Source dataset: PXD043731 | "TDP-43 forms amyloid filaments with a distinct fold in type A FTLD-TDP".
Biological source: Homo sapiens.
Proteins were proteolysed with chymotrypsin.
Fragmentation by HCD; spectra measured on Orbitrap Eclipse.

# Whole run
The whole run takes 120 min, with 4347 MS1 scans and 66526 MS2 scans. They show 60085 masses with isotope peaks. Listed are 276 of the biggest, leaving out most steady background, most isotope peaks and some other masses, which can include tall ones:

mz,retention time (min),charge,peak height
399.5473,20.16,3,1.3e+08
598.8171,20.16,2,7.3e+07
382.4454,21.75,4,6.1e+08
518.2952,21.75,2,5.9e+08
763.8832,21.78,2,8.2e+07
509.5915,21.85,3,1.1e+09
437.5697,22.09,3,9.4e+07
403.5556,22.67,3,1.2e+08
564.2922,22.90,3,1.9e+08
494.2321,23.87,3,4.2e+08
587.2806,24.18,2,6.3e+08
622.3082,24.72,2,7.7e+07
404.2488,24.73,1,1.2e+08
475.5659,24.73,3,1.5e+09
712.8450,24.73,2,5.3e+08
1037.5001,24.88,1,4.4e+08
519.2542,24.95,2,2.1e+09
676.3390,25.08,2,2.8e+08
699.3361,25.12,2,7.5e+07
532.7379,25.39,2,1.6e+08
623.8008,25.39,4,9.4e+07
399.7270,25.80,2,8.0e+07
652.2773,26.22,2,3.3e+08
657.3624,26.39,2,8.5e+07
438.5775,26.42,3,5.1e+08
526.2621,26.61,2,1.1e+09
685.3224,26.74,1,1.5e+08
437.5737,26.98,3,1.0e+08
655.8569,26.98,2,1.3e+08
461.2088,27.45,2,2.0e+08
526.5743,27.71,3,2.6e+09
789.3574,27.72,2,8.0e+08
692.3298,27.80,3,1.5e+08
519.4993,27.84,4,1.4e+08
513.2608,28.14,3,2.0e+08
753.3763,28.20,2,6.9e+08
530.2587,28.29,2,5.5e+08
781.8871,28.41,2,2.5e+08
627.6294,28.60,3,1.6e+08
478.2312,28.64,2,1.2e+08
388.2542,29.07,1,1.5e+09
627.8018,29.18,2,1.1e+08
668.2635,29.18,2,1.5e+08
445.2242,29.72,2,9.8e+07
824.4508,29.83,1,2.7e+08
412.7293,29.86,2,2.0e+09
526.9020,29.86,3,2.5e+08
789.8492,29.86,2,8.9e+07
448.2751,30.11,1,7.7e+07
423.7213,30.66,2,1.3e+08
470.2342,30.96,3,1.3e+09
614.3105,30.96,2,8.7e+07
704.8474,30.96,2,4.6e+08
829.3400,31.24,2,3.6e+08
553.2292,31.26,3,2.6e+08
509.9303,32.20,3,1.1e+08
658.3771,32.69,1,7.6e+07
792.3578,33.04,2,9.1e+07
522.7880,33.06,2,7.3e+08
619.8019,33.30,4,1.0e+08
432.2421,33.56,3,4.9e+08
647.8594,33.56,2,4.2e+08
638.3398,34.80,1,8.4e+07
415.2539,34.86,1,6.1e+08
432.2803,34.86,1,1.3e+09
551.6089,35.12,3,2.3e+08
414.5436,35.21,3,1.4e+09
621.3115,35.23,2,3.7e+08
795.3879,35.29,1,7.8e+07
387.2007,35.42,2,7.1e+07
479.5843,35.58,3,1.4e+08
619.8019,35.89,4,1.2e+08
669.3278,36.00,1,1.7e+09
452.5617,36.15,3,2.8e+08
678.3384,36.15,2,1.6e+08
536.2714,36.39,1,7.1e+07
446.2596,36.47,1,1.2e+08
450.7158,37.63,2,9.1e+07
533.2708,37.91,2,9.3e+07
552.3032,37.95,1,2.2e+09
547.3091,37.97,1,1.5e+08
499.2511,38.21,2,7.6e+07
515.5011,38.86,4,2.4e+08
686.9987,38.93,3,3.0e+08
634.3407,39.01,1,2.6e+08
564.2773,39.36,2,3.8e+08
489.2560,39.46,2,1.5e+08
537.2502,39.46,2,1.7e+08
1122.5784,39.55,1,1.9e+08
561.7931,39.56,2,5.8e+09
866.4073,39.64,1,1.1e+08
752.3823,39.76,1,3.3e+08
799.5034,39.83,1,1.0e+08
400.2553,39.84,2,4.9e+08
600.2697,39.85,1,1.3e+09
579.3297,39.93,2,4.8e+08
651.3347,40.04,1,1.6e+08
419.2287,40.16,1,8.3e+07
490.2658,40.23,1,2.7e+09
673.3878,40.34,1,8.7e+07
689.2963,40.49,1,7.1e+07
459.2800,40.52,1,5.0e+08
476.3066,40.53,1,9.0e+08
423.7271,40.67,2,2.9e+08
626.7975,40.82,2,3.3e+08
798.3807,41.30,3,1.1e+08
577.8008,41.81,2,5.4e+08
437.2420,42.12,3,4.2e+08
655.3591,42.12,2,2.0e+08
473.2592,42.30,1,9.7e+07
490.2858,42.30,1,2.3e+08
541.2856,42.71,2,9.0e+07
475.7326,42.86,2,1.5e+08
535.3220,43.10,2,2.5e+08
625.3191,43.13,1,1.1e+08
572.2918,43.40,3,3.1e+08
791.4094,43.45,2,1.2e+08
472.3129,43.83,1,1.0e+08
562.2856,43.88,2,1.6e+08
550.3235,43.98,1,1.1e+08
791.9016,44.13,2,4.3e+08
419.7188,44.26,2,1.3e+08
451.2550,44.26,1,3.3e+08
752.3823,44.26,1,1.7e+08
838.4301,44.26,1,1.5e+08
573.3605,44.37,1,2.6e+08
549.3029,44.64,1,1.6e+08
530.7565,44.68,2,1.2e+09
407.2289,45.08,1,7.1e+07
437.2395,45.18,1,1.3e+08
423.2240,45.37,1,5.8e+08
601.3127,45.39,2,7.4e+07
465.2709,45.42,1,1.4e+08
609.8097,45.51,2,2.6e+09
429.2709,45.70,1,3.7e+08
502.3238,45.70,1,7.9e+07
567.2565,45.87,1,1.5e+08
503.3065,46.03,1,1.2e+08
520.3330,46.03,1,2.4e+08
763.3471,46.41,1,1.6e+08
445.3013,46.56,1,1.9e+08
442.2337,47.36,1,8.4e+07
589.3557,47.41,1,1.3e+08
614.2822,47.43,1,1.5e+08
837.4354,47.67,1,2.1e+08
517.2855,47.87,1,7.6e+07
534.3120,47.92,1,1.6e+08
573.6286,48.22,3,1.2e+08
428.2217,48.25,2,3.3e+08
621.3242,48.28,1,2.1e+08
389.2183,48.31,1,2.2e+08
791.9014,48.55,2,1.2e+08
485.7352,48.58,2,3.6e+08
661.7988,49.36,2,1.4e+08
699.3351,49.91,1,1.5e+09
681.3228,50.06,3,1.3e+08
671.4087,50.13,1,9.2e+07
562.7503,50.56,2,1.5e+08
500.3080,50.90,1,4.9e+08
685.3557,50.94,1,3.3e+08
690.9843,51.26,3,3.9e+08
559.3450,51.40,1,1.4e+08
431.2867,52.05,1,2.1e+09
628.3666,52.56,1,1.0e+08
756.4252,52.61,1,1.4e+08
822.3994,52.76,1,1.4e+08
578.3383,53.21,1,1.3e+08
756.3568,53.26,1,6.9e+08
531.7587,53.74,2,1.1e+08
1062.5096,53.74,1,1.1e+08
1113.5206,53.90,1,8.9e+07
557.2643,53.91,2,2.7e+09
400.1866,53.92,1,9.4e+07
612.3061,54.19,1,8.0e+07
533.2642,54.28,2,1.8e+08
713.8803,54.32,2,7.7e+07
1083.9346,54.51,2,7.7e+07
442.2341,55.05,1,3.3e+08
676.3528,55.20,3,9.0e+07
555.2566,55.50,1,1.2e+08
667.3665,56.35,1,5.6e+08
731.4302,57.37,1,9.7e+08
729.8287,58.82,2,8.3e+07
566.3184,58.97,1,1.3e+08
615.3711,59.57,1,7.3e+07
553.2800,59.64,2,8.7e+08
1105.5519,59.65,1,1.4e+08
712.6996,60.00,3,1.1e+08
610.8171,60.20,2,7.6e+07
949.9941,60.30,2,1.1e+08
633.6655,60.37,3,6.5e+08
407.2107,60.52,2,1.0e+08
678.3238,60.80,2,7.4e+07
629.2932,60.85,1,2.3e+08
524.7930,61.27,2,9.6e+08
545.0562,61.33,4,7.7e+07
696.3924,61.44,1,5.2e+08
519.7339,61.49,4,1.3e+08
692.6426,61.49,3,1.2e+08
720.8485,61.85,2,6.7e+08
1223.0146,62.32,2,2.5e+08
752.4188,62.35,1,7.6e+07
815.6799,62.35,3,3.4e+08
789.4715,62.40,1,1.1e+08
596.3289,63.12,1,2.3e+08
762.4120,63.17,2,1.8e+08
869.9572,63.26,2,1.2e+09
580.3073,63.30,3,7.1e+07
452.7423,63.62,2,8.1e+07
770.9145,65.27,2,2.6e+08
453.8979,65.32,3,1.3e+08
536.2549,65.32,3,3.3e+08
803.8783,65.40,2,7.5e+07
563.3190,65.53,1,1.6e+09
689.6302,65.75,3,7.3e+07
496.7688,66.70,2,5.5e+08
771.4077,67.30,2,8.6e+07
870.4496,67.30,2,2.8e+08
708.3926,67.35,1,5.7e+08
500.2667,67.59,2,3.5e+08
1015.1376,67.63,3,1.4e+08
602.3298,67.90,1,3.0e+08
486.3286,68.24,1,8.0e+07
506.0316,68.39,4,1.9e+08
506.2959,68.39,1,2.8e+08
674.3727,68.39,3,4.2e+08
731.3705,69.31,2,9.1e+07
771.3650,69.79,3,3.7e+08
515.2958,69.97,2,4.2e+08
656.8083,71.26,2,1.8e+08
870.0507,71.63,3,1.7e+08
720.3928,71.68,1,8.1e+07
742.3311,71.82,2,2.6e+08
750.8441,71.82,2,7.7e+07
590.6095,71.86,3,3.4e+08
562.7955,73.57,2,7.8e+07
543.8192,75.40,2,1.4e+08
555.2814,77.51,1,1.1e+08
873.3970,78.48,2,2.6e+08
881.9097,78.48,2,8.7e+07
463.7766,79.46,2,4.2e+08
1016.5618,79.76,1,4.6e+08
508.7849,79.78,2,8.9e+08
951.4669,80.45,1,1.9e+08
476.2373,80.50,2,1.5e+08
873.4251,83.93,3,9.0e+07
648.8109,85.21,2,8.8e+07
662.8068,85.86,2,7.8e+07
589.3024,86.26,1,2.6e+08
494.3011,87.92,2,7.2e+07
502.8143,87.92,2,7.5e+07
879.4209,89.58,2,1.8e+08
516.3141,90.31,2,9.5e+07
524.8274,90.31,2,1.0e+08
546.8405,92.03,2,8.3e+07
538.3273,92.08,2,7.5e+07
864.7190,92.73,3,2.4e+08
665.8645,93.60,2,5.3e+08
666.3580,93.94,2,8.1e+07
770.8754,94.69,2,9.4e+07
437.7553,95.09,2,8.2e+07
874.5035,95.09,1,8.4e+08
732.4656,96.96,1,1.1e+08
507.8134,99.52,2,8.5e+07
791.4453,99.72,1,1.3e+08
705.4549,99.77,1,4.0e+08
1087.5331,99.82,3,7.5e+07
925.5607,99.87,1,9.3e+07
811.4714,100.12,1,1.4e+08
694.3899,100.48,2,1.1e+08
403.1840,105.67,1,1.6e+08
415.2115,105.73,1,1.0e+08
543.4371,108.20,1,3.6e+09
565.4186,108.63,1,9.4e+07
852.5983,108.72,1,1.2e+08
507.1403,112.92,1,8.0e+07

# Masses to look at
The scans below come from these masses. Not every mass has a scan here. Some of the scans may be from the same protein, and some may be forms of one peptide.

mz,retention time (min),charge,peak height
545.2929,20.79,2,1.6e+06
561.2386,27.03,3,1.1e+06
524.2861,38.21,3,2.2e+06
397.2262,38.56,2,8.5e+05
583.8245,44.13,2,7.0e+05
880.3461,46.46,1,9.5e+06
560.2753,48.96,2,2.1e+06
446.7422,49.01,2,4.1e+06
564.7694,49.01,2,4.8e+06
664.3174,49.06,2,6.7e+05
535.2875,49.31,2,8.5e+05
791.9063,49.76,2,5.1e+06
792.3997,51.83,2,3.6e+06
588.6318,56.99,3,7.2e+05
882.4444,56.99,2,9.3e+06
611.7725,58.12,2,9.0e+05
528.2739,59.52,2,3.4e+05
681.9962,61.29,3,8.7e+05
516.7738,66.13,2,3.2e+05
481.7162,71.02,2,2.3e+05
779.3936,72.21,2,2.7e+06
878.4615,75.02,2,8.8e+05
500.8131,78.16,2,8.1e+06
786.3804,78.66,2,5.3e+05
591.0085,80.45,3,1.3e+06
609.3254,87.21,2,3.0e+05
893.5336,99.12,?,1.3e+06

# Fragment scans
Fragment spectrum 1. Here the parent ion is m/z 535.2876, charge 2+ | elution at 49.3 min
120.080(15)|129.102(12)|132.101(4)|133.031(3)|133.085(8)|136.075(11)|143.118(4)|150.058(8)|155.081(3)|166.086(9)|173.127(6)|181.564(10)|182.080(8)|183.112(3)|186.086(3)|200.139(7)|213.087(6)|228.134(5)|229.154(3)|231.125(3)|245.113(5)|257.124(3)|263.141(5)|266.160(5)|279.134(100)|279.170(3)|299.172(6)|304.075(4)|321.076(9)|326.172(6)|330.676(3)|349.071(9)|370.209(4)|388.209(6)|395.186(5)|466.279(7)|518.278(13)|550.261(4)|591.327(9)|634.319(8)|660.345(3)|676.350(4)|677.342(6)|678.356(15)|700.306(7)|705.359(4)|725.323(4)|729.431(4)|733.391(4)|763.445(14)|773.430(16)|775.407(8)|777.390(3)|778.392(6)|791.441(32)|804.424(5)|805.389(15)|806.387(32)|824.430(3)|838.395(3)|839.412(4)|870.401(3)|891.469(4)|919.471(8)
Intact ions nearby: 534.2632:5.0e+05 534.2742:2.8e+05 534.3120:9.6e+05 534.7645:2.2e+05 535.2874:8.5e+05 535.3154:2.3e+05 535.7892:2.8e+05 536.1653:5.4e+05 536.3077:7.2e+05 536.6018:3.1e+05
Annotation:
- y1 +Y, 182.080
- y2 +P, 279.134
- y7, 804.424
- b2 +KH, 266.160
- b4 +SL, 466.279
- b6 +PD, 678.356
- b7 +L, 791.441
- b6-H2O, 660.345
- b6-H2O 2+, 330.676
- b7-H2O, 773.430
- a7, 763.445
- int LPD, 326.172
- imm(Y), 136.075
First choice: KHSLPDLPY - 99%

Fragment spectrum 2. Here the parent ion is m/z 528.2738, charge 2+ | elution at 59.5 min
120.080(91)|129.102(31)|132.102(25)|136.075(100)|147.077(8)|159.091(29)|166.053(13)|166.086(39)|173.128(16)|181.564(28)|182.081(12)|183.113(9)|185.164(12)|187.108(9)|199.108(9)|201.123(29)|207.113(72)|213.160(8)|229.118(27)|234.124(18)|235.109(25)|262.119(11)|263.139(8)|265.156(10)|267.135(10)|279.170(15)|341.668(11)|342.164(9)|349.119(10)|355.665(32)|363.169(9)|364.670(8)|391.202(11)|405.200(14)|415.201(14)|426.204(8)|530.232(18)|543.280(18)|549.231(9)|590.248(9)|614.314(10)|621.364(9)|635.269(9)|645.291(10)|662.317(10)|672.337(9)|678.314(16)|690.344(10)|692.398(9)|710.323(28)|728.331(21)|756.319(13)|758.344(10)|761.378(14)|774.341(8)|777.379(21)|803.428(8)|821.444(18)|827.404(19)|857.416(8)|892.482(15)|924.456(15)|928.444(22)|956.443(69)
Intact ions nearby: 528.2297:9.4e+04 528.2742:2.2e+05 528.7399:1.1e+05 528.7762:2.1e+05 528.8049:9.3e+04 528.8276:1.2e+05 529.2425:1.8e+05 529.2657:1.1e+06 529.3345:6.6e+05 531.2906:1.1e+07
Annotation:
- y1 +L, 132.102
- y2 +F, 279.170
- y5 +KDV, 621.364
- y6 +A, 692.398
- y7 +E, 821.444
- y8 +A, 892.482
- b2 +YA, 235.109
- b6, 678.314
- b7 +V, 777.379
- b8 +F, 924.456
- y7-H2O, 803.428
- a2, 207.113
- imm(F), 120.080
- imm(Y), 136.075
First choice: YAEAKDVFL - 99%

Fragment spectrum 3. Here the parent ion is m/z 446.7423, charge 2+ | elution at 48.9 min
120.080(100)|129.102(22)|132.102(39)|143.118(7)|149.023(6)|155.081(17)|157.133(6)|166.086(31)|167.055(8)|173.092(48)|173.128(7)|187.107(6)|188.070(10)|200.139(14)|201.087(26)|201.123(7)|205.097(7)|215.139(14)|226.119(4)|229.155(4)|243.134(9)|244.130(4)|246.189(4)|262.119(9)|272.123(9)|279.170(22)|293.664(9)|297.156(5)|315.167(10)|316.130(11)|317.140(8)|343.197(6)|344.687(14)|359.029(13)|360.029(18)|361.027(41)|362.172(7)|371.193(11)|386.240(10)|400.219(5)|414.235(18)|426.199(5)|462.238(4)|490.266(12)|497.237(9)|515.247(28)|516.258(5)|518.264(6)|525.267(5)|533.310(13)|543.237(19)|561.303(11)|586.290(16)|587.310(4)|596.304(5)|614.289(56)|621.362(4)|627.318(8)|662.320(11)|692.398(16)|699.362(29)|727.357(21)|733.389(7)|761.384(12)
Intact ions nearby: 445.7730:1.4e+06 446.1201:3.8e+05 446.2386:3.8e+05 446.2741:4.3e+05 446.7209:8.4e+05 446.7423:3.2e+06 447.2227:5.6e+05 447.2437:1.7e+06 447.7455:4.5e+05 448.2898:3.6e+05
Relative to scan 2, this peptide measures about 163.06 Da lighter. The peaks in common include scan 2's y1, y2, y5 and y6. Shifted by that mass: that scan's b6 to 515.247 (b5 here), b8 to 761.384 (b7 here).
Annotation:
- y1 +L, 132.102
- y2 +F, 279.170
- y5 +KDV, 621.362
- y6 +A, 692.398
- b2 +AE, 201.087
- b3 +A, 272.123
- b4 +K, 400.219
- b5 +D, 515.247
- b7 +VF, 761.384
- b5-H2O, 497.237
- b6-H2O, 596.304
- a2, 173.092
- a3, 244.130
- a7, 733.389
- int AKD, 315.167
- int KDV, 343.197
- int DVF, 362.172
- int AKDV, 414.235
- int KDVF, 490.266
- imm(F), 120.080
First choice: AEAKDVFL - 99%

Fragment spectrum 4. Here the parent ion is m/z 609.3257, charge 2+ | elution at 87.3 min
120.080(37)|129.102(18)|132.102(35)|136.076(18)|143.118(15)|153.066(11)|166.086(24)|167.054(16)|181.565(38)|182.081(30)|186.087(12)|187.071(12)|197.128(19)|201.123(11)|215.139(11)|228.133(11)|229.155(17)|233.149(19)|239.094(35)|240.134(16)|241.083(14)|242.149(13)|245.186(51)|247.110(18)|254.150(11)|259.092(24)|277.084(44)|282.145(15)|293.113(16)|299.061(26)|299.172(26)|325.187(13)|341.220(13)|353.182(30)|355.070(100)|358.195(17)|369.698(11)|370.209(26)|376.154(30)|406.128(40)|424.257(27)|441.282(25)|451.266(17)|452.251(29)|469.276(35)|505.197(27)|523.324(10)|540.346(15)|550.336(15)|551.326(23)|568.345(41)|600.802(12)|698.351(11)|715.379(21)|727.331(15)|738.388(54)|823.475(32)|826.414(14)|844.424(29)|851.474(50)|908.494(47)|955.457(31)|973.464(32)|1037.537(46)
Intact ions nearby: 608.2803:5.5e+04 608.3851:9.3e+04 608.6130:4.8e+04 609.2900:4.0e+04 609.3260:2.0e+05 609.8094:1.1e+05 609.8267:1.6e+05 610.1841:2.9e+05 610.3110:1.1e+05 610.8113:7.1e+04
Annotation:
- y1 +L, 132.102
- y2 +L, 245.186
- b2 +QG, 186.087
- b3 +I, 299.172
- b4 +A, 370.209
- b5 +V, 469.276
- b6 +V, 568.345
- b7 +M[Oxidation], 715.379
- b8 +E, 844.424
- b9 +E, 973.464
- b3-NH3, 282.145
- b4-NH3, 353.182
- b5-H2O, 451.266
- b5-NH3, 452.251
- b6-H2O, 550.336
- b7-NH3, 698.351
- b8-H2O, 826.414
- b9-H2O, 955.457
- a5, 441.282
- a6, 540.346
- int GIA, 242.149
- int GIAV, 341.220
- int VM[Oxidation]E, 376.154
- int M[Oxidation]EE, 406.128
- int VM[Oxidation]EE, 505.197
First choice: QGIAVVM[Oxidation]EELL - 99%

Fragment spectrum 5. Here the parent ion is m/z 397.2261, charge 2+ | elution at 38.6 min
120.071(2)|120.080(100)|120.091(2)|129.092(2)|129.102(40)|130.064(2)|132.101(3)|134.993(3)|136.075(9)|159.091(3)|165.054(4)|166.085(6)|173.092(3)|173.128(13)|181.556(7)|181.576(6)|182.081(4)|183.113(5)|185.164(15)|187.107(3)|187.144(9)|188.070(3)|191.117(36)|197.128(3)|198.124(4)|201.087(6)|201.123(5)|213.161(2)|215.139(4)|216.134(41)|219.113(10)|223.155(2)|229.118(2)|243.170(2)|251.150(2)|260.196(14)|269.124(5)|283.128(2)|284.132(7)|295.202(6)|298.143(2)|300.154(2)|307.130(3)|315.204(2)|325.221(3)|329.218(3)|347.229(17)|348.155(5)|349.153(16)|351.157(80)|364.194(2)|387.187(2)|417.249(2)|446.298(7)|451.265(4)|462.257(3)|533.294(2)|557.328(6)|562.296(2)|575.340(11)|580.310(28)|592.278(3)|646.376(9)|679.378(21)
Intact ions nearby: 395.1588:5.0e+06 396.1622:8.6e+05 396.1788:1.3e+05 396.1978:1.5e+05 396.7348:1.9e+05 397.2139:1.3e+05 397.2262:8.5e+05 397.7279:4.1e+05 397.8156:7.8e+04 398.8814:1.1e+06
Annotation:
- y1 +L, 132.101
- y2 +K, 260.196
- y3 +S, 347.229
- y4 +V, 446.298
- y5 +E, 575.340
- y6 +A, 646.376
- b2 +FA, 219.113
- b3 +E, 348.155
- y2-NH3, 243.170
- y3-H2O, 329.218
- y4-NH3 2+, 215.139
- y5-H2O, 557.328
- a2, 191.117
- int AEV, 300.154
- int VSK, 315.204
- int AEVS, 387.187
- imm(F), 120.080
First choice: FAEVSKL - 99%

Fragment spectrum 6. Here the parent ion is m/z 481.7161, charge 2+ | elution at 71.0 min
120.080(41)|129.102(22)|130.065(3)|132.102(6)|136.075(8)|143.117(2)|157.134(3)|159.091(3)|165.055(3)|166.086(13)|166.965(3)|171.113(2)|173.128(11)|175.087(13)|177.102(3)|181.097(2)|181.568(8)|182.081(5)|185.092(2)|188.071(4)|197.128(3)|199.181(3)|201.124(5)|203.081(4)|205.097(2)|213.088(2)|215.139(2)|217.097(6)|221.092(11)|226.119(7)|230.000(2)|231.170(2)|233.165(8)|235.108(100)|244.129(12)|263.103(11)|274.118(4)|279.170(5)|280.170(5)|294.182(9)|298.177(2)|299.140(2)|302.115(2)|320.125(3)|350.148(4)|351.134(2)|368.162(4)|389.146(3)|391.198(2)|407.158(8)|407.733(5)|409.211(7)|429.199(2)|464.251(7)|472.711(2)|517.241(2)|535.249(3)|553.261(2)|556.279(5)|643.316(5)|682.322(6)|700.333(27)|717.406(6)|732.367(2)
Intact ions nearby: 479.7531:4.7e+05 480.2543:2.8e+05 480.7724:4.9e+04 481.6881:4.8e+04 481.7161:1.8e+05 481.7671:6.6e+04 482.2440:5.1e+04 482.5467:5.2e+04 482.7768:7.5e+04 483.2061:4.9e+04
Annotation:
- y1 +F, 166.086
- y2 +K, 294.182
- y3 +D, 409.211
- y4 +F, 556.279
- y5 +S, 643.316
- y6 +G, 700.333
- b2 +DF, 263.103
- b3 +G, 320.125
- b4 +S, 407.158
- y3-H2O, 391.198
- y6-H2O, 682.322
- b3-H2O, 302.115
- b4-H2O, 389.146
- a2, 235.108
- precursor-H2O 2+, 472.711
- int FG-CO, 177.102
- int FG, 205.097
- int DK, 244.129
- imm(F), 120.080
First choice: DFGSFDKF - 99%

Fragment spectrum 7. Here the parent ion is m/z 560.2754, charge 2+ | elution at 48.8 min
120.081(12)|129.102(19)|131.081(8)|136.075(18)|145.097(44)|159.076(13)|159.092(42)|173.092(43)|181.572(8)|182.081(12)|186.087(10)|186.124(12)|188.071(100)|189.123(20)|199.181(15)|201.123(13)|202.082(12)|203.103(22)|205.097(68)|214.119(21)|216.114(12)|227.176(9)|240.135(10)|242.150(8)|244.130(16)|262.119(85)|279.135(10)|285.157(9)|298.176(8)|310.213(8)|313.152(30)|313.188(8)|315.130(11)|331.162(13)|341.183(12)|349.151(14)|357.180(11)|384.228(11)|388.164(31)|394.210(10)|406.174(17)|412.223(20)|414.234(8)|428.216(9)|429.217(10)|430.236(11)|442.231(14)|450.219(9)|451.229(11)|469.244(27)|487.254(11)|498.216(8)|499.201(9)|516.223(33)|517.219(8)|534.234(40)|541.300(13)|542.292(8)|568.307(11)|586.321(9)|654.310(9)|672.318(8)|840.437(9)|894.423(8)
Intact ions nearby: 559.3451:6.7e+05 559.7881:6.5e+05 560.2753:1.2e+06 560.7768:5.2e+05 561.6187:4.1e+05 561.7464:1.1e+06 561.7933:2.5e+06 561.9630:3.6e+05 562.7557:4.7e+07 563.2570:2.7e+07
Annotation:
- y1 +W, 205.097
- y2 +G, 262.119
- y3 +S, 349.151
- y4 +G, 406.174
- y5 +Q, 534.234
- b2 +TA, 173.092
- b3 +A, 244.130
- b4 +S, 331.162
- b5 +V, 430.236
- b6 +G, 487.254
- b7 +V, 586.321
- y4-H2O, 388.164
- y5-H2O, 516.223
- y7-H2O, 672.318
- b4-H2O, 313.152
- b5-H2O, 412.223
- b6-H2O, 469.244
- b7-H2O, 568.307
- a2, 145.097
- int AS-CO, 131.081
- int AS, 159.076
- int QG, 186.087
- int GSG, 202.082
- int GVQ, 285.157
- int VGVQ, 384.228
- imm(W), 159.092
First choice: TAASVGVQGSGW - 99%

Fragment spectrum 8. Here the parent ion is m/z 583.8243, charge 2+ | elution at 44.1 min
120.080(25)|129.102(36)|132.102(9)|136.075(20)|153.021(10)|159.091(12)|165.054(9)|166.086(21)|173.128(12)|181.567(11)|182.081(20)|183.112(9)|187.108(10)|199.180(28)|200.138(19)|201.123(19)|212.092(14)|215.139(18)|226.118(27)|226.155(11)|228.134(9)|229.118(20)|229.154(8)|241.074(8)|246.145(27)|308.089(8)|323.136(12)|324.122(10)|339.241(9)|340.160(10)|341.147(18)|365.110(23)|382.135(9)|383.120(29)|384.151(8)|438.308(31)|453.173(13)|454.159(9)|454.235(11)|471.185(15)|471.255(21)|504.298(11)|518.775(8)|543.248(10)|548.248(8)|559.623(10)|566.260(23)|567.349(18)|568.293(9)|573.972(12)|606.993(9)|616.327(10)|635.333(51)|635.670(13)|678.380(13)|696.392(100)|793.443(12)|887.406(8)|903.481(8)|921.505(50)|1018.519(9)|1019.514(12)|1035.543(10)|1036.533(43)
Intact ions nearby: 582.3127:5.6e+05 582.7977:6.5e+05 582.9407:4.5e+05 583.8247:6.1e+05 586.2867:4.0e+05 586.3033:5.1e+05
Annotation:
- y1 +L, 132.102
- y2 +N, 246.145
- y4 +PQ, 471.255
- b2 +KP, 226.155
- b3 +L, 339.241
- b4 +V, 438.308
- b5 +E, 567.349
- b6 +E, 696.392
- b7 +P, 793.443
- b8 +Q, 921.505
- b9 +N, 1035.543
- y2-H2O, 228.134
- y2-NH3, 229.118
- y4-NH3, 454.235
- b6-H2O, 678.380
- b9-NH3, 1018.519
- int PQN, 340.160
- int PLVEE, 568.293
- b9-NH3 isotope, 1019.514
First choice: KPLVEEPQNL - 99%

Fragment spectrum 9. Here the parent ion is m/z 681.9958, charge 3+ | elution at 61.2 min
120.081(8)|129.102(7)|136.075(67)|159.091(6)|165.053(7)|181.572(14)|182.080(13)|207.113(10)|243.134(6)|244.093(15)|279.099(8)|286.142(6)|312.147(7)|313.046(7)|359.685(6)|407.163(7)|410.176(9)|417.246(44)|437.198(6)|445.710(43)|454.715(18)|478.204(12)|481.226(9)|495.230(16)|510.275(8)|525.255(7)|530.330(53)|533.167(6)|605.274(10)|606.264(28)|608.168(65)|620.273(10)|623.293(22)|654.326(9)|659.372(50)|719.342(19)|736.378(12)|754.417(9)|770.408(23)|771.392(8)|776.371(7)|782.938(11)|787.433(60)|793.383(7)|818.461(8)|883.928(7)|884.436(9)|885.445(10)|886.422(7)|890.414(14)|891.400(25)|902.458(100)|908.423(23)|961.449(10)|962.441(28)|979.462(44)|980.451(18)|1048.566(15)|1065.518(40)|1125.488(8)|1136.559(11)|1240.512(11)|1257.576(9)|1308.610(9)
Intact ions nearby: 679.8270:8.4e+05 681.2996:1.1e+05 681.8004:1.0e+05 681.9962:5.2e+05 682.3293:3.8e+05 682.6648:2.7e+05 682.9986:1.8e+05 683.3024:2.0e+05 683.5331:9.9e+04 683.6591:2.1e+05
Annotation:
- y3 +REL, 417.246
- y4 +I, 530.330
- y5 +E, 659.372
- y6 +Q, 787.433
- y7 +D, 902.458
- y8 +Y, 1065.518
- y9 +A, 1136.559
- y11 +GD, 1308.610
- b5, 495.230
- b6 +Q, 623.293
- b6 2+, 312.147
- b7 +L, 736.378
- b9 +GD, 908.423
- b9 2+, 454.715
- b10 +A, 979.462
- y2-H2O, 243.134
- y6-NH3, 770.408
- b4-NH3, 407.163
- b5-NH3, 478.204
- b6-H2O, 605.274
- b6-NH3, 606.264
- b7-NH3, 719.342
- b7-H2O 2+, 359.685
- b8-NH3, 776.371
- b9-H2O, 890.414
- b9-NH3, 891.400
- b9-H2O 2+, 445.710
- b10-H2O, 961.449
- b10-NH3, 962.441
- b10-H2O 2+, 481.226
- b11-NH3, 1125.488
- b12-NH3, 1240.512
- b12-H2O 2+, 620.273
- int DQ, 244.093
- int YD, 279.099
- int LGD, 286.142
- imm(Y), 136.075
First choice: QASHAQLGDAYDQEIREL - 99%

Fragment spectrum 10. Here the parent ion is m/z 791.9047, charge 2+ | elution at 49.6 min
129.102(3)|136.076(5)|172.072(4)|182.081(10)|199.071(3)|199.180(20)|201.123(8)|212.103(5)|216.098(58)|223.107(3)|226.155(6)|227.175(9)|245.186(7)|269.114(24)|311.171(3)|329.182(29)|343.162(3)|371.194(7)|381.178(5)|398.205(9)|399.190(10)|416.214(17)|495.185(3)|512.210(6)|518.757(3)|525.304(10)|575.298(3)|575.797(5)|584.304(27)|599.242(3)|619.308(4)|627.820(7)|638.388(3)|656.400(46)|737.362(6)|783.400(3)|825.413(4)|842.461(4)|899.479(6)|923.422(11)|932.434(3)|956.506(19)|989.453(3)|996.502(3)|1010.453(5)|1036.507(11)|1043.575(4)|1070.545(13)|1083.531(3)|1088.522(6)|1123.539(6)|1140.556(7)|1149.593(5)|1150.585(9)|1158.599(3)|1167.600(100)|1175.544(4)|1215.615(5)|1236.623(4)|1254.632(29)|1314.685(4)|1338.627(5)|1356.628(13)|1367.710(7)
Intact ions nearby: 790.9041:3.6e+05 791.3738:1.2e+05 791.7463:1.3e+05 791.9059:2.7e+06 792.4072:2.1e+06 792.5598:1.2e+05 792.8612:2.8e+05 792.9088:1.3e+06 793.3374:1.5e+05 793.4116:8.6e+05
Annotation:
- y2 +LL, 245.186
- y6, 656.400
- y8 +GE, 842.461
- y9 +G, 899.479
- y10 +G, 956.506
- y11 +N, 1070.545
- y12 +P, 1167.600
- y12 2+, 584.304
- y13 +S, 1254.632
- y13 2+, 627.820
- y14 +L, 1367.710
- b2 +TN, 216.098
- b3 +L, 329.182
- b4 +S, 416.214
- b14, 1338.627
- y2-H2O, 227.175
- y6-H2O, 638.388
- y12-H2O, 1149.593
- y12-H2O 2+, 575.298
- y13-H2O, 1236.623
- y13-NH3 2+, 619.308
- b2-NH3, 199.071
- b3-H2O, 311.171
- b4-H2O, 398.205
- b4-NH3, 399.190
- precursor-NH3 2+, 783.400
- int NG, 172.072
- int LS, 201.123
- int PN, 212.103
- int PK, 226.155
- int PNGGGE, 512.210
- int PKGEL, 525.304
First choice: TNLSPNGGGEPKGELL - 99%

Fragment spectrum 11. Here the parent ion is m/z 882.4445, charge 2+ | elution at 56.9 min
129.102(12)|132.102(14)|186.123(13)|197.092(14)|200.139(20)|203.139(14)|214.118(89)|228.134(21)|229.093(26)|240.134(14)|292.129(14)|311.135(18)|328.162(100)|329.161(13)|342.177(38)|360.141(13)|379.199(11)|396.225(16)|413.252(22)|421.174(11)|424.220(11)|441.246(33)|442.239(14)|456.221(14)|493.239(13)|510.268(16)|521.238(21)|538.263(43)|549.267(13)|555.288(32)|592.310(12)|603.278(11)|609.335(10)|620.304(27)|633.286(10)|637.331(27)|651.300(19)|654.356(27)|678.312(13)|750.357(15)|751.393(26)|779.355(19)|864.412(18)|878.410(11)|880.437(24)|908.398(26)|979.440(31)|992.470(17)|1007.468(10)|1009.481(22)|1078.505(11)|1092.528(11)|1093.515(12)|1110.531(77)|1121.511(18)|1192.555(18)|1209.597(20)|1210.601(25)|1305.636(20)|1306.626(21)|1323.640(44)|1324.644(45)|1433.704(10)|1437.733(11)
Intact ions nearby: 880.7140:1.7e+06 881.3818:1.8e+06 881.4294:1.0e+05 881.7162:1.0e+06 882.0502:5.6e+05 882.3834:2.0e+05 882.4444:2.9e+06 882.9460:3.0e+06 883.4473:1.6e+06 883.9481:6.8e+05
Annotation:
- y1 +L, 132.102
- y2 +A, 203.139
- y6, 751.393
- y7 +E, 880.437
- y8 +E, 1009.481
- y9 +T, 1110.531
- y10 +V, 1209.597
- y11 +N, 1323.640
- b2 +VN, 214.118
- b3 +N, 328.162
- b4 +L, 441.246
- b5 +N, 555.288
- b6 +V, 654.356
- y9-H2O, 1092.528
- y11-H2O, 1305.636
- y11-NH3, 1306.626
- b2-NH3, 197.092
- b3-NH3, 311.135
- b4-NH3, 424.220
- b5-NH3, 538.263
- b6-NH3, 637.331
- a2, 186.123
- a4, 413.252
- int NL-CO, 200.139
- int NL, 228.134
- int NN, 229.093
- int YQ, 292.129
- int NNL, 342.177
- int TEE, 360.141
- int YQE, 421.174
- int NNLN, 456.221
- int EKYQ, 549.267
- y10 isotope, 1210.601
- y11 isotope, 1324.644
First choice: VNNLNVTEEKYQEAL - 99%

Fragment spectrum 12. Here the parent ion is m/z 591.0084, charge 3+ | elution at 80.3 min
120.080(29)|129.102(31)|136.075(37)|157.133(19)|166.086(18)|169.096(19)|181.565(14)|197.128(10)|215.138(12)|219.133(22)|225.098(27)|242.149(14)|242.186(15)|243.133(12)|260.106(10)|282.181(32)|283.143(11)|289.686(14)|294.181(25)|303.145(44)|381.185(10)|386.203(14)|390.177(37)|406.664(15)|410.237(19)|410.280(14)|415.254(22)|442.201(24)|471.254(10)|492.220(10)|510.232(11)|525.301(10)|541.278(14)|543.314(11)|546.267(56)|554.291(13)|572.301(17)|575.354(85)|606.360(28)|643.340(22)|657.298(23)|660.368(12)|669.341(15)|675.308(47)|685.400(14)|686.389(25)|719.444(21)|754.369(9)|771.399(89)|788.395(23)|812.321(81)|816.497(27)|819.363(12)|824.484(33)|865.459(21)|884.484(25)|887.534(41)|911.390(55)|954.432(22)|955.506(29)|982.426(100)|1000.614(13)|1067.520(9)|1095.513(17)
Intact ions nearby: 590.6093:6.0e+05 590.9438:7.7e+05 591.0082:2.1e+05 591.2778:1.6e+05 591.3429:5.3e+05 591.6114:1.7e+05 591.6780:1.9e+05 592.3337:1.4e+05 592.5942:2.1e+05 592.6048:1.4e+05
Annotation:
- y1 +F, 166.086
- y2 +K, 294.181
- y5 +PAL, 575.354
- y7 +LQ, 816.497
- y8 +A, 887.534
- y9 +I, 1000.614
- b5, 471.254
- b6 +T, 572.301
- b7 +A, 643.340
- b8 +Q, 771.399
- b8 2+, 386.203
- b9 +I, 884.484
- y6-NH3, 686.389
- b3-H2O 2+, 120.080
- b6-H2O, 554.291
- b8-NH3, 754.369
- int PAL, 282.181
- int ALQP, 410.237
First choice: AKGDVTAQIALQPALKF - 99%

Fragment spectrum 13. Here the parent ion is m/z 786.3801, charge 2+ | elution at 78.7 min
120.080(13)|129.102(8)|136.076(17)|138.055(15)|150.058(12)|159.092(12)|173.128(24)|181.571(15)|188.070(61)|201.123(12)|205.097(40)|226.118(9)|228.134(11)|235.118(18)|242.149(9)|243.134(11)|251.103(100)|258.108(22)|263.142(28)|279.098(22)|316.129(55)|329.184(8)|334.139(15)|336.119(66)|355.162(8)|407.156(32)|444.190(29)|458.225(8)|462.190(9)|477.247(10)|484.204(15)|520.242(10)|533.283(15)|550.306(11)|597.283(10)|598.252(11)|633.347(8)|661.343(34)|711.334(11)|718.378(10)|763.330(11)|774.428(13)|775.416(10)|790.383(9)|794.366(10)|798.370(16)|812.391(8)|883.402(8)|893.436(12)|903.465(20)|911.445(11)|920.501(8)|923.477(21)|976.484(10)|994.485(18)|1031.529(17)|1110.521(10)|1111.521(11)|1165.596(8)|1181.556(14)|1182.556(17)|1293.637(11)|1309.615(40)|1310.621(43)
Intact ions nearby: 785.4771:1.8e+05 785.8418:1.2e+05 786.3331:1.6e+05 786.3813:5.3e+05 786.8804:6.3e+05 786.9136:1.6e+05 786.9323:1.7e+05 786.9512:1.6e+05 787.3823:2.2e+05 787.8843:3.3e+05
Annotation:
- y1 +M, 150.058
- y2 +I, 263.142
- y8, 923.477
- y10 +LE, 1165.596
- b2 +DY, 279.098
- b3 +G, 336.119
- b4 +A, 407.156
- b5 +L, 520.242
- b8 +EPH, 883.402
- b10 +IN, 1110.521
- b11 +A, 1181.556
- b12 +Q, 1309.615
- a2, 251.103
- int GAL, 242.149
- int LEPH, 477.247
- int PHINA, 533.283
- int PHINAQ, 661.343
- imm(Y), 136.076
- b10 isotope, 1111.521
- b11 isotope, 1182.556
- b12 isotope, 1310.621
First choice: DYGALEPHINAQIM - 99%

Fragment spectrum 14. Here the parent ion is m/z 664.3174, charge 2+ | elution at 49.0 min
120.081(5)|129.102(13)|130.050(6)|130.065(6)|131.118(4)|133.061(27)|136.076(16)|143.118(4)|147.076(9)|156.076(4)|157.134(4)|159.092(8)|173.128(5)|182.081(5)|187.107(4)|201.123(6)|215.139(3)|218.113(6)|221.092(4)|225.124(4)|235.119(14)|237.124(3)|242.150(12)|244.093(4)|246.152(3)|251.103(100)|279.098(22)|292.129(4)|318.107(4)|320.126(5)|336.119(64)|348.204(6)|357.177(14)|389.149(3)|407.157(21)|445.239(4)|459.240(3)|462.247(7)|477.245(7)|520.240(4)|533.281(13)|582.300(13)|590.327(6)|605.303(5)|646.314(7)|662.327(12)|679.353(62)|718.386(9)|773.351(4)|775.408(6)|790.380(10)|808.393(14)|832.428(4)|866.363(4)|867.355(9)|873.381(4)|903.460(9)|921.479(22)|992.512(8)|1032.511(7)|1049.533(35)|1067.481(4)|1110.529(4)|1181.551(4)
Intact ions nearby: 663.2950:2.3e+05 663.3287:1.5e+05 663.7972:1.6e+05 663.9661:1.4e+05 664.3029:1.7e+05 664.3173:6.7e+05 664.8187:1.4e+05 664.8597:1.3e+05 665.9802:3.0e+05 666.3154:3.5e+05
Against scan 13, the neutral mass is about 244.13 Da lighter. Shared peaks include scan 13's b2, b3, b4, b5, b10 and b11. Moved by the same mass: that scan's y8 to 679.353 (y6 here), y10 to 921.479 (y8 here).
Annotation:
- y1 +Q, 147.076
- y2 +A, 218.113
- y4 +IN, 445.239
- y5 +H, 582.300
- y6 +P, 679.353
- y7 +E, 808.393
- y8 +L, 921.479
- y9 +A, 992.512
- y10 +G, 1049.533
- b2 +DY, 279.098
- b3 +G, 336.119
- b4 +A, 407.157
- b5 +L, 520.240
- b10, 1110.529
- b11 +A, 1181.551
- y1-NH3, 130.050
- y6-NH3, 662.327
- y7-H2O, 790.380
- y8-H2O, 903.460
- y10-NH3, 1032.511
- b3-H2O, 318.107
- b4-H2O, 389.149
- a2, 251.103
- int YG, 221.092
- int PH, 235.119
- int GAL, 242.150
- int YGA, 292.129
- int PHI, 348.204
- int PHIN, 462.247
- int LEPH, 477.245
- int PHINA, 533.281
- imm(Y), 136.076
First choice: DYGALEPHINAQ - 99%

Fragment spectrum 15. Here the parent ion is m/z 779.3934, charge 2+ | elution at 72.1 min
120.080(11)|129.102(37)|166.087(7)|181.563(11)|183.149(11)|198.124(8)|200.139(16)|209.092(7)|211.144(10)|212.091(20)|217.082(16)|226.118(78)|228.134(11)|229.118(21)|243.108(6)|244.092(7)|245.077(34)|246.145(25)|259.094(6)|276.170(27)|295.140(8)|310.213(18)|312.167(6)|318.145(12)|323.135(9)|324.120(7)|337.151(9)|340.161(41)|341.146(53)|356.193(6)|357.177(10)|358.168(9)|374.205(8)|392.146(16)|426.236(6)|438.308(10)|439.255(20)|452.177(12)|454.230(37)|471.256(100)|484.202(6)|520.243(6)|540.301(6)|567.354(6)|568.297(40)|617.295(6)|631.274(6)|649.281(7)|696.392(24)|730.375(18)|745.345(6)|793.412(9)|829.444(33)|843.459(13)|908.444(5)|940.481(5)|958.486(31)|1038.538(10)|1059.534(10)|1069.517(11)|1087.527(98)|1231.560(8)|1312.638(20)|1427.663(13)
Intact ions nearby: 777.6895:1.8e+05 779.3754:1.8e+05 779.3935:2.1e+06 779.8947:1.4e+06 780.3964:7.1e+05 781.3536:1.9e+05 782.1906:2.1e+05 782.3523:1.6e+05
Against scan 8, this peptide measures about 391.14 Da heavier. The peaks in common include that scan's y2 and y4. Shifted by that mass: scan 8's b2 to 617.295 (b5 here), b3 to 730.375 (b6 here), b4 to 829.444 (b7 here), b5 to 958.486 (b8 here), b6 to 1087.527 (b9 here).
Annotation:
- y2 +NL, 246.145
- y3 +Q, 374.205
- y4 +P, 471.256
- y9, 1038.538
- b2 +DE, 245.077
- b3 +F, 392.146
- b4 +K, 520.243
- b5 +P, 617.295
- b6 +L, 730.375
- b7 +V, 829.444
- b8 +E, 958.486
- b9 +E, 1087.527
- b11 +PQ, 1312.638
- y2-H2O, 228.134
- y2-NH3, 229.118
- y3-H2O, 356.193
- y3-NH3, 357.177
- y4-NH3, 454.230
- b8-H2O, 940.481
- b9-H2O, 1069.517
- a2, 217.082
- a9, 1059.534
- int PL-CO, 183.149
- int PQ-CO, 198.124
- int PL, 211.144
- int PQ, 226.118
- int QN, 243.108
- int EE, 259.094
- int FK, 276.170
- int PLV, 310.213
- int PQN, 340.161
- int KPLV, 438.308
- int PLVE, 439.255
- int EEPQ, 484.202
- int PLVEE, 568.297
- imm(F), 120.080
First choice: DEFKPLVEEPQNL - 99%

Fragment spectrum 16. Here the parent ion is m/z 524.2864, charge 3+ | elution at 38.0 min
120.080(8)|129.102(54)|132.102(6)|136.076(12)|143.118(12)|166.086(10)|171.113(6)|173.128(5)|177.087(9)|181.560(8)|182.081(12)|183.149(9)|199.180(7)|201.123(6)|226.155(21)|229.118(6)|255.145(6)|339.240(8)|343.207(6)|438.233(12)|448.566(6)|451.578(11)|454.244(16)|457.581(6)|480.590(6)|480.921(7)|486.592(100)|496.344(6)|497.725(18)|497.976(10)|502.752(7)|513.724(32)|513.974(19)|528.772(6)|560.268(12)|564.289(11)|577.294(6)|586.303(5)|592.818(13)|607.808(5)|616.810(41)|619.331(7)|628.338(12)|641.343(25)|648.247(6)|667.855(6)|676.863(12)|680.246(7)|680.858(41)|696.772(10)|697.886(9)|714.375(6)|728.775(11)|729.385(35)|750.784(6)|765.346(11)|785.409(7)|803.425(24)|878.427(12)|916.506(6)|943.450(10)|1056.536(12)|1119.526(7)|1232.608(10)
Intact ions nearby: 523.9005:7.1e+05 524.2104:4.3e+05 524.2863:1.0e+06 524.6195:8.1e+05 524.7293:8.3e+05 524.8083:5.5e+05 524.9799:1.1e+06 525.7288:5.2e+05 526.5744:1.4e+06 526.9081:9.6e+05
Annotation:
- y2 +AS, 177.087
- y8 2+, 438.233
- y9 2+ +E, 502.752
- y10 +D, 1119.526
- y10 2+, 560.268
- y11 +L, 1232.608
- y11 2+, 616.810
- y12 2+ +K, 680.858
- y12 3+, 454.244
- y13 2+ +P, 729.385
- y13 3+, 486.592
- b3 +LPK, 339.240
- b12 2+, 697.886
- y11-H2O 2+, 607.808
- a2, 183.149
First choice: LPKLDELRDEGKAS - 99%

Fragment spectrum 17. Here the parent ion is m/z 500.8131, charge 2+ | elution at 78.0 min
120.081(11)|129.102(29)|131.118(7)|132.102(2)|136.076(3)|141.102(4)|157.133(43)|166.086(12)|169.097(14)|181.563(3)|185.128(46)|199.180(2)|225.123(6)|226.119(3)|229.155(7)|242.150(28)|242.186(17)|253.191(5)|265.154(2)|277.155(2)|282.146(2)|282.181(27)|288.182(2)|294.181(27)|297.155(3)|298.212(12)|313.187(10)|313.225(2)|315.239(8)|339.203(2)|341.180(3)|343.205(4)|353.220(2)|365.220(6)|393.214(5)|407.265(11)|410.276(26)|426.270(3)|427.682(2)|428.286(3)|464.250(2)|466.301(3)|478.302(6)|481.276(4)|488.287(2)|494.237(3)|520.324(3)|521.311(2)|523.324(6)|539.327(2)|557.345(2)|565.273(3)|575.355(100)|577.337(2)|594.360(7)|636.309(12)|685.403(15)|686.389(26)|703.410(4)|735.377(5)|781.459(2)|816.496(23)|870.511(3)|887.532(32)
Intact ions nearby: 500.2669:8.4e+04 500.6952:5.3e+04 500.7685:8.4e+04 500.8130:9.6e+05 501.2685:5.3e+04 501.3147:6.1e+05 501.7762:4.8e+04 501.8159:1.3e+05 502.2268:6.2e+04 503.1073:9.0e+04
Compared with scan 12, this peptide measures about 770.39 Da lighter. Shared peaks include scan 12's y1, y2, y5, y7 and y8.
Annotation:
- y1 +F, 166.086
- y2 +K, 294.181
- y3 +L, 407.265
- y4 +A, 478.302
- y5 +P, 575.355
- y5 2+, 288.182
- y6 +Q, 703.410
- y7 +L, 816.496
- y8 +A, 887.532
- b2 +IA, 185.128
- b3 +L, 298.212
- b4 +Q, 426.270
- b5 +P, 523.324
- b6 +A, 594.360
- y2-NH3, 277.155
- y6-NH3, 686.389
- y8-NH3, 870.511
- b6-NH3, 577.337
- a2, 157.133
- int PA-CO, 141.102
- int PA, 169.097
- int QP, 226.119
- int LQ, 242.150
- int LK, 242.186
- int PAL, 282.181
- int QPA, 297.155
- int ALQ, 313.187
- int ALK, 313.225
- int LQP, 339.203
- int PALK, 410.276
- imm(F), 120.081
First choice: IALQPALKF - 99%

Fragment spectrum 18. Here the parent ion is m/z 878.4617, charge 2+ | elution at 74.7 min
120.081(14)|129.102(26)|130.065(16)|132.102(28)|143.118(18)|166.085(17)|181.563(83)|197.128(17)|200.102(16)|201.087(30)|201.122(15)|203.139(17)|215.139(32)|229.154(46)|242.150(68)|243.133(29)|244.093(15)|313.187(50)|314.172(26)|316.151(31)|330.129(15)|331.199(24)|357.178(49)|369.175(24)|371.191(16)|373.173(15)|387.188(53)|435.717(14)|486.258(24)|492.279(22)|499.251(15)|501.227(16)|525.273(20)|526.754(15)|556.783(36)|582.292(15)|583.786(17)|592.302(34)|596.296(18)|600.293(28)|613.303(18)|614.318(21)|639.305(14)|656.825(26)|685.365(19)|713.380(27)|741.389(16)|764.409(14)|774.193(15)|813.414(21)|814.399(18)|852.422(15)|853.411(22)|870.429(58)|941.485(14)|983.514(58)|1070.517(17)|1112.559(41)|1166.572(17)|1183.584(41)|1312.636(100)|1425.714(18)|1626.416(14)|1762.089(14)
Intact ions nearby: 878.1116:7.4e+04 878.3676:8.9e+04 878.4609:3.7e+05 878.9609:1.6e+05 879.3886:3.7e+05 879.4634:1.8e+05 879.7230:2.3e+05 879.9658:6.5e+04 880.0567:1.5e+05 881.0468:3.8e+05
Annotation:
- y1 +L, 132.102
- y2 +A, 203.139
- y3 +Q, 331.199
- b2 +LE, 243.133
- b3 +Q, 371.191
- b4 +Q, 499.251
- b5 +N, 613.303
- b6 +K, 741.389
- b7 +E, 870.429
- b7 2+, 435.717
- b8 +I, 983.514
- b9 +E, 1112.559
- b9 2+, 556.783
- b10 +A, 1183.584
- b10 2+, 592.302
- b11 +E, 1312.636
- b11 2+, 656.825
- b12 +I, 1425.714
- y3-H2O, 313.187
- y3-NH3, 314.172
- y14-NH3 2+, 813.414
- b7-H2O, 852.422
- b7-NH3, 853.411
- b10-NH3, 1166.572
- b10-NH3 2+, 583.786
- a2, 215.139
- int QA, 200.102
- int EA, 201.087
- int IQ, 242.150
- int EAE, 330.129
First choice: LEQQNKEIEAEIQAL - 99%

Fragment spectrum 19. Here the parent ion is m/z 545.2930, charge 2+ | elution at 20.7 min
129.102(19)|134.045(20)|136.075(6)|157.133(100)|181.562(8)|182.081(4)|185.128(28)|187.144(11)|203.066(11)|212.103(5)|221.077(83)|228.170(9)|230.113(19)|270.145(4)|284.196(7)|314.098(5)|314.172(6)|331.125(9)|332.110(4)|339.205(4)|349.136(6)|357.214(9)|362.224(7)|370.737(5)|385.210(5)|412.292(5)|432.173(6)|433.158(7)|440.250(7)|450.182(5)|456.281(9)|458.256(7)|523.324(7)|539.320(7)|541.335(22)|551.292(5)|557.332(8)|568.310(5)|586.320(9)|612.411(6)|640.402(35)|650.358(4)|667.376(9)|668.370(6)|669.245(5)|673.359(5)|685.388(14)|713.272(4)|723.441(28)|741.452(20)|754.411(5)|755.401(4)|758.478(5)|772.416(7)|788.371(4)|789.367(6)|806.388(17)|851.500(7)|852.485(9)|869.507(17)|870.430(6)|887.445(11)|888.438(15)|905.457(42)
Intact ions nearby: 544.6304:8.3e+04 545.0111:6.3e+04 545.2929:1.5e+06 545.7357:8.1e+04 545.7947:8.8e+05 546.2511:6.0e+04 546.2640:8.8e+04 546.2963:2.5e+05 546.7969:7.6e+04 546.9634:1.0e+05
Annotation:
- y1 +D, 134.045
- y2 +S, 221.077
- y3 +Q, 349.136
- y4 +T, 450.182
- y7 +KEV, 806.388
- y8 +V, 905.457
- b2 +AI, 185.128
- b3 +V, 284.196
- b4 +K, 412.292
- b5 +E, 541.335
- b6 +V, 640.402
- b7 +T, 741.452
- b8 +Q, 869.507
- y2-H2O, 203.066
- y3-H2O, 331.125
- y3-NH3, 332.110
- y4-H2O, 432.173
- y4-NH3, 433.158
- y7-H2O, 788.371
- y7-NH3, 789.367
- y8-H2O, 887.445
- y8-NH3, 888.438
- b5-H2O, 523.324
- b7-H2O, 723.441
- b7-H2O 2+, 362.224
- b8-H2O, 851.500
- b8-NH3, 852.485
- a2, 157.133
- a6, 612.411
- int TQ-H2O, 212.103
- int VK, 228.170
- int TQ, 230.113
- int VKE-H2O, 339.205
- int VKE, 357.214
- int VKEV, 456.281
First choice: AIVKEVTQSD - 99%

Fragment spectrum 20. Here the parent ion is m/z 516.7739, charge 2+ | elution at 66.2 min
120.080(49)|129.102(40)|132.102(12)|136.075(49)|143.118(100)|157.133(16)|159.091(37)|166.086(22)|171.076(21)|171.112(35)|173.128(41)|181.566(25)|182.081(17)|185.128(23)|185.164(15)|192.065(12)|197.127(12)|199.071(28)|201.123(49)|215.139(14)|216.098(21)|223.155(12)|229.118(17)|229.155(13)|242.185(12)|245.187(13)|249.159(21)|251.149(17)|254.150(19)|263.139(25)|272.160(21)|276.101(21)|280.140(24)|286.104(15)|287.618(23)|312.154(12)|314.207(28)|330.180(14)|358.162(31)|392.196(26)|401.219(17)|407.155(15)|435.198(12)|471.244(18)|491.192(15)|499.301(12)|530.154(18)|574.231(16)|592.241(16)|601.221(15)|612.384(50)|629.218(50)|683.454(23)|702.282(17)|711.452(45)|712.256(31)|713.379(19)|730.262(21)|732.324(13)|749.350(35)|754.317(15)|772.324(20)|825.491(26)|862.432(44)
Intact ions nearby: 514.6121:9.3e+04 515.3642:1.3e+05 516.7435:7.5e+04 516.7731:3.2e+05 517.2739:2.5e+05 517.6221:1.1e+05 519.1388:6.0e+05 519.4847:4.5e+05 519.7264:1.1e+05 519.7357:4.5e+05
Annotation:
- y3 +KNM, 392.196
- y6 +DEL, 749.350
- y7 +L, 862.432
- b2 +AV, 171.112
- y6-NH3, 732.324
- a2, 143.118
First choice: AVLDELKNM - 35% or none of these - 65%

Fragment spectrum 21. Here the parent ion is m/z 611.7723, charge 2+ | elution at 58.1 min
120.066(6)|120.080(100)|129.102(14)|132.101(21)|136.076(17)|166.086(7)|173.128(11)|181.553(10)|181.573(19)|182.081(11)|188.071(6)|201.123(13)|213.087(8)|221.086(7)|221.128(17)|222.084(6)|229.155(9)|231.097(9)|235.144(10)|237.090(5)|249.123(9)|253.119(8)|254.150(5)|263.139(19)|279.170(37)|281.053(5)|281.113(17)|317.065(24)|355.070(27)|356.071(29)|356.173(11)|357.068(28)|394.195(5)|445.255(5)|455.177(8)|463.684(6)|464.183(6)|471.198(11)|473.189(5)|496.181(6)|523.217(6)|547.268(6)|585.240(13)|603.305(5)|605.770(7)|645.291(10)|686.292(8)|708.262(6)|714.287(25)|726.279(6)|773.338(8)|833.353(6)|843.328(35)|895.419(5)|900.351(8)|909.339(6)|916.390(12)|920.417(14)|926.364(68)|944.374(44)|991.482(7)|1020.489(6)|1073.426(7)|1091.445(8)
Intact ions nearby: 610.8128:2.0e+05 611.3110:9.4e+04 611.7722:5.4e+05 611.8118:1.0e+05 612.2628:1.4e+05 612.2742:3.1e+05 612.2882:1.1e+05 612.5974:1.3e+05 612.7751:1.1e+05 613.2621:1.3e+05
Annotation:
- y1 +L, 132.101
- y2 +F, 279.170
- b3 +AFH, 356.173
- b4 +D, 471.198
- b5 +N, 585.240
- b6 +E, 714.287
- b7 +E, 843.328
- b8 +T, 944.374
- b9 +F, 1091.445
- b8-H2O, 926.364
- b8-H2O 2+, 463.684
- b8-NH3 2+, 464.183
- b9-H2O, 1073.426
- a6, 686.292
- int ET-H2O, 213.087
- int TF-CO, 221.128
- int ET, 231.097
- int TF, 249.123
- int HDNE, 496.181
- imm(F), 120.080
First choice: AFHDNEETFL - 99%

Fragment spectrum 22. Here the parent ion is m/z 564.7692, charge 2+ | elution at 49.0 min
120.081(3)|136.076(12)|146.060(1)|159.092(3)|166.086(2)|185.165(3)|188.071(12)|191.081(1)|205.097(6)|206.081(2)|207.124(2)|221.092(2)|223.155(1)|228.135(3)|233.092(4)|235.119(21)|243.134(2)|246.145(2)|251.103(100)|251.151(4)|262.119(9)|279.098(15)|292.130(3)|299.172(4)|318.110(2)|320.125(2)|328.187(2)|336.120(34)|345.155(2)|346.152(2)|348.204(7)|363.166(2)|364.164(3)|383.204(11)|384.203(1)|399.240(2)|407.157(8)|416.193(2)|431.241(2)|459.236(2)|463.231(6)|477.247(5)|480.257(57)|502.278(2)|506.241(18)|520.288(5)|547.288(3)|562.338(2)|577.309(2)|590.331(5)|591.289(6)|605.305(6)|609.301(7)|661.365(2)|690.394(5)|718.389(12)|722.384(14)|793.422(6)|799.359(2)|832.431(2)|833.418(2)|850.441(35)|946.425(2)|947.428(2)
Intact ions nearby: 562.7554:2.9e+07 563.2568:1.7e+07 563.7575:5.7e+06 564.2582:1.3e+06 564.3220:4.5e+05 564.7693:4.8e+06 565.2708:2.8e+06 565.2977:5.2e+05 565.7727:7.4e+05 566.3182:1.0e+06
Compared with scan 14, the neutral mass is about 199.10 Da lighter. Shared peaks include that scan's b2, b3 and b4. Moved by the same mass: that scan's y4 to 246.145 (y2 here), y5 to 383.204 (y3 here), y6 to 480.257 (y4 here), y7 to 609.301 (y5 here), y8 to 722.384 (y6 here).
Annotation:
- y2 +IN, 246.145
- y3 +H, 383.204
- y4 +P, 480.257
- y5 +E, 609.301
- y6 +L, 722.384
- y7 +A, 793.422
- y8 +G, 850.441
- b2 +DY, 279.098
- b3 +G, 336.120
- b4 +A, 407.157
- y2-H2O, 228.135
- y4-NH3, 463.231
- y5-H2O, 591.289
- y8-H2O, 832.431
- y8-NH3, 833.418
- b3-H2O, 318.110
- a2, 251.103
- int PH-CO, 207.124
- int YG, 221.092
- int HI-CO, 223.155
- int PH, 235.119
- int LE, 243.134
- int HI, 251.151
- int YGA, 292.130
- int EPH-H2O, 346.152
- int PHI, 348.204
- int EPH, 364.164
- int LEPH, 477.247
- imm(Y), 136.076
First choice: DYGALEPHIN - 99%

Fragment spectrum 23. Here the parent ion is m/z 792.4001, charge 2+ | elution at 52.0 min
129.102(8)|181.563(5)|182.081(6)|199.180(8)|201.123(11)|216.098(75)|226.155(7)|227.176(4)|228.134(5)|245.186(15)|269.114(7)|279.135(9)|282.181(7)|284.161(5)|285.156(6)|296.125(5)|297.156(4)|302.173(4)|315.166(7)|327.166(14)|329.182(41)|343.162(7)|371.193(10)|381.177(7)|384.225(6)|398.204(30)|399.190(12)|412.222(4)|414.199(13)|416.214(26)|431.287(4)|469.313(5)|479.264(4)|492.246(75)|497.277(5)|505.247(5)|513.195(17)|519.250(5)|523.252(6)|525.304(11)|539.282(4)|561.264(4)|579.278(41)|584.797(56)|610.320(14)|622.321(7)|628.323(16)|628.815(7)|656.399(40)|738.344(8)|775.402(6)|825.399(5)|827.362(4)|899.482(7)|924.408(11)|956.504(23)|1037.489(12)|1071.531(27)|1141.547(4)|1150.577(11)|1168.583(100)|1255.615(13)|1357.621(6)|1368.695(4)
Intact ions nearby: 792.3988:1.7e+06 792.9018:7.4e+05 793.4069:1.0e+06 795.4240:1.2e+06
Compared with scan 10, this peptide measures about 0.99 Da heavier. Recurring here: that scan's b2, b3, b4, y2, y6, y9 and y10. Moved by the same mass, divided by the ion's charge: that scan's y11 to 1071.531, y12 to 1168.583, y12 2+ to 584.797, y13 to 1255.615, y14 to 1368.695.
Annotation:
- y2 +LL, 245.186
- y6, 656.399
- y9 +GGE, 899.482
- y10 +G, 956.504
- y11 +N[Deamidated], 1071.531
- y12 +P, 1168.583
- y12 2+, 584.797
- y13 +S, 1255.615
- y14 +L, 1368.695
- b2 +TN, 216.098
- b3 +L, 329.182
- b4 +S, 416.214
- y2-H2O, 227.176
- y12-H2O, 1150.577
- b4-H2O, 398.204
- b4-NH3, 399.190
- int LS, 201.123
- int PK, 226.155
- int NL, 228.134
- int NLS-H2O, 297.156
- int NLS, 315.166
- int NLSP, 412.222
- int PN[Deamidated]GGGE, 513.195
- int PKGEL, 525.304
First choice: TNLSPN[Deamidated]GGGEPKGELL - 99%

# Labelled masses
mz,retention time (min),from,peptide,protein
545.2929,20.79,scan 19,AIVKEVTQSD,NEFM
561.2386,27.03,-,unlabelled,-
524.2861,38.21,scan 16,LPKLDELRDEGKAS,ALB
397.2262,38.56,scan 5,FAEVSKL,ALB (or a close relative)
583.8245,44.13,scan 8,KPLVEEPQNL,ALB
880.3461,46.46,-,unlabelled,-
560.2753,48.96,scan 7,TAASVGVQGSGW,SOD2
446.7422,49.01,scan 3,AEAKDVFL,ALB
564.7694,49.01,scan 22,DYGALEPHIN,SOD2
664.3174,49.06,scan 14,DYGALEPHINAQ,SOD2
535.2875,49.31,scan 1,KHSLPDLPY,SOD2
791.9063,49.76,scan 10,TNLSPNGGGEPKGELL,SOD2
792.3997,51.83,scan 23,TNLSPN[Deamidated]GGGEPKGELL,SOD2
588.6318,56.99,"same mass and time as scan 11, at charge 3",VNNLNVTEEKYQEAL,SOD2
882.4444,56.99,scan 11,VNNLNVTEEKYQEAL,SOD2
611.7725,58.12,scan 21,AFHDNEETFL,ALB
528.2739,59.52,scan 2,YAEAKDVFL,ALB
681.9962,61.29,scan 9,QASHAQLGDAYDQEIREL,NEFM
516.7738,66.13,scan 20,AVLDELKNM (only a guess),"CYFIP2 (or a close relative), if the peptide is right"
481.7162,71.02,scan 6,DFGSFDKF,SOD2
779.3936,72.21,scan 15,DEFKPLVEEPQNL,ALB
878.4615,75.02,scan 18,LEQQNKEIEAEIQAL,NEFM
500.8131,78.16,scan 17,IALQPALKF,SOD2
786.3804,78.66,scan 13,DYGALEPHINAQIM,SOD2
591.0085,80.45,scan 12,AKGDVTAQIALQPALKF,SOD2
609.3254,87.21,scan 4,QGIAVVM[Oxidation]EELL,CYFIP2 (or a close relative)
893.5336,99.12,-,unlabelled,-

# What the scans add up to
- Scans 1, 6, 7, 10, 11, 12, 13, 14, 17, 22 and 23: 10 peptides of Superoxide dismutase [Mn], mitochondrial (SOD2, P04179). These scans cover residues 25-47, 59-90, 103-118, 124-131 and 136-147 of its 222 residues.
- Scans 2, 3, 5, 8, 15, 16 and 21: 7 peptides of Albumin (ALB, P02768). These scans cover residues 150-159, 203-216, 252-258, 343-351 and 399-411 of its 609 residues. 1 of the peptides could also come from a close relative.
- Scans 9, 18 and 19: 3 peptides of Neurofilament medium polypeptide (NEFM, P07197). These scans cover residues 122-136, 140-157 and 907-916 of its 916 residues.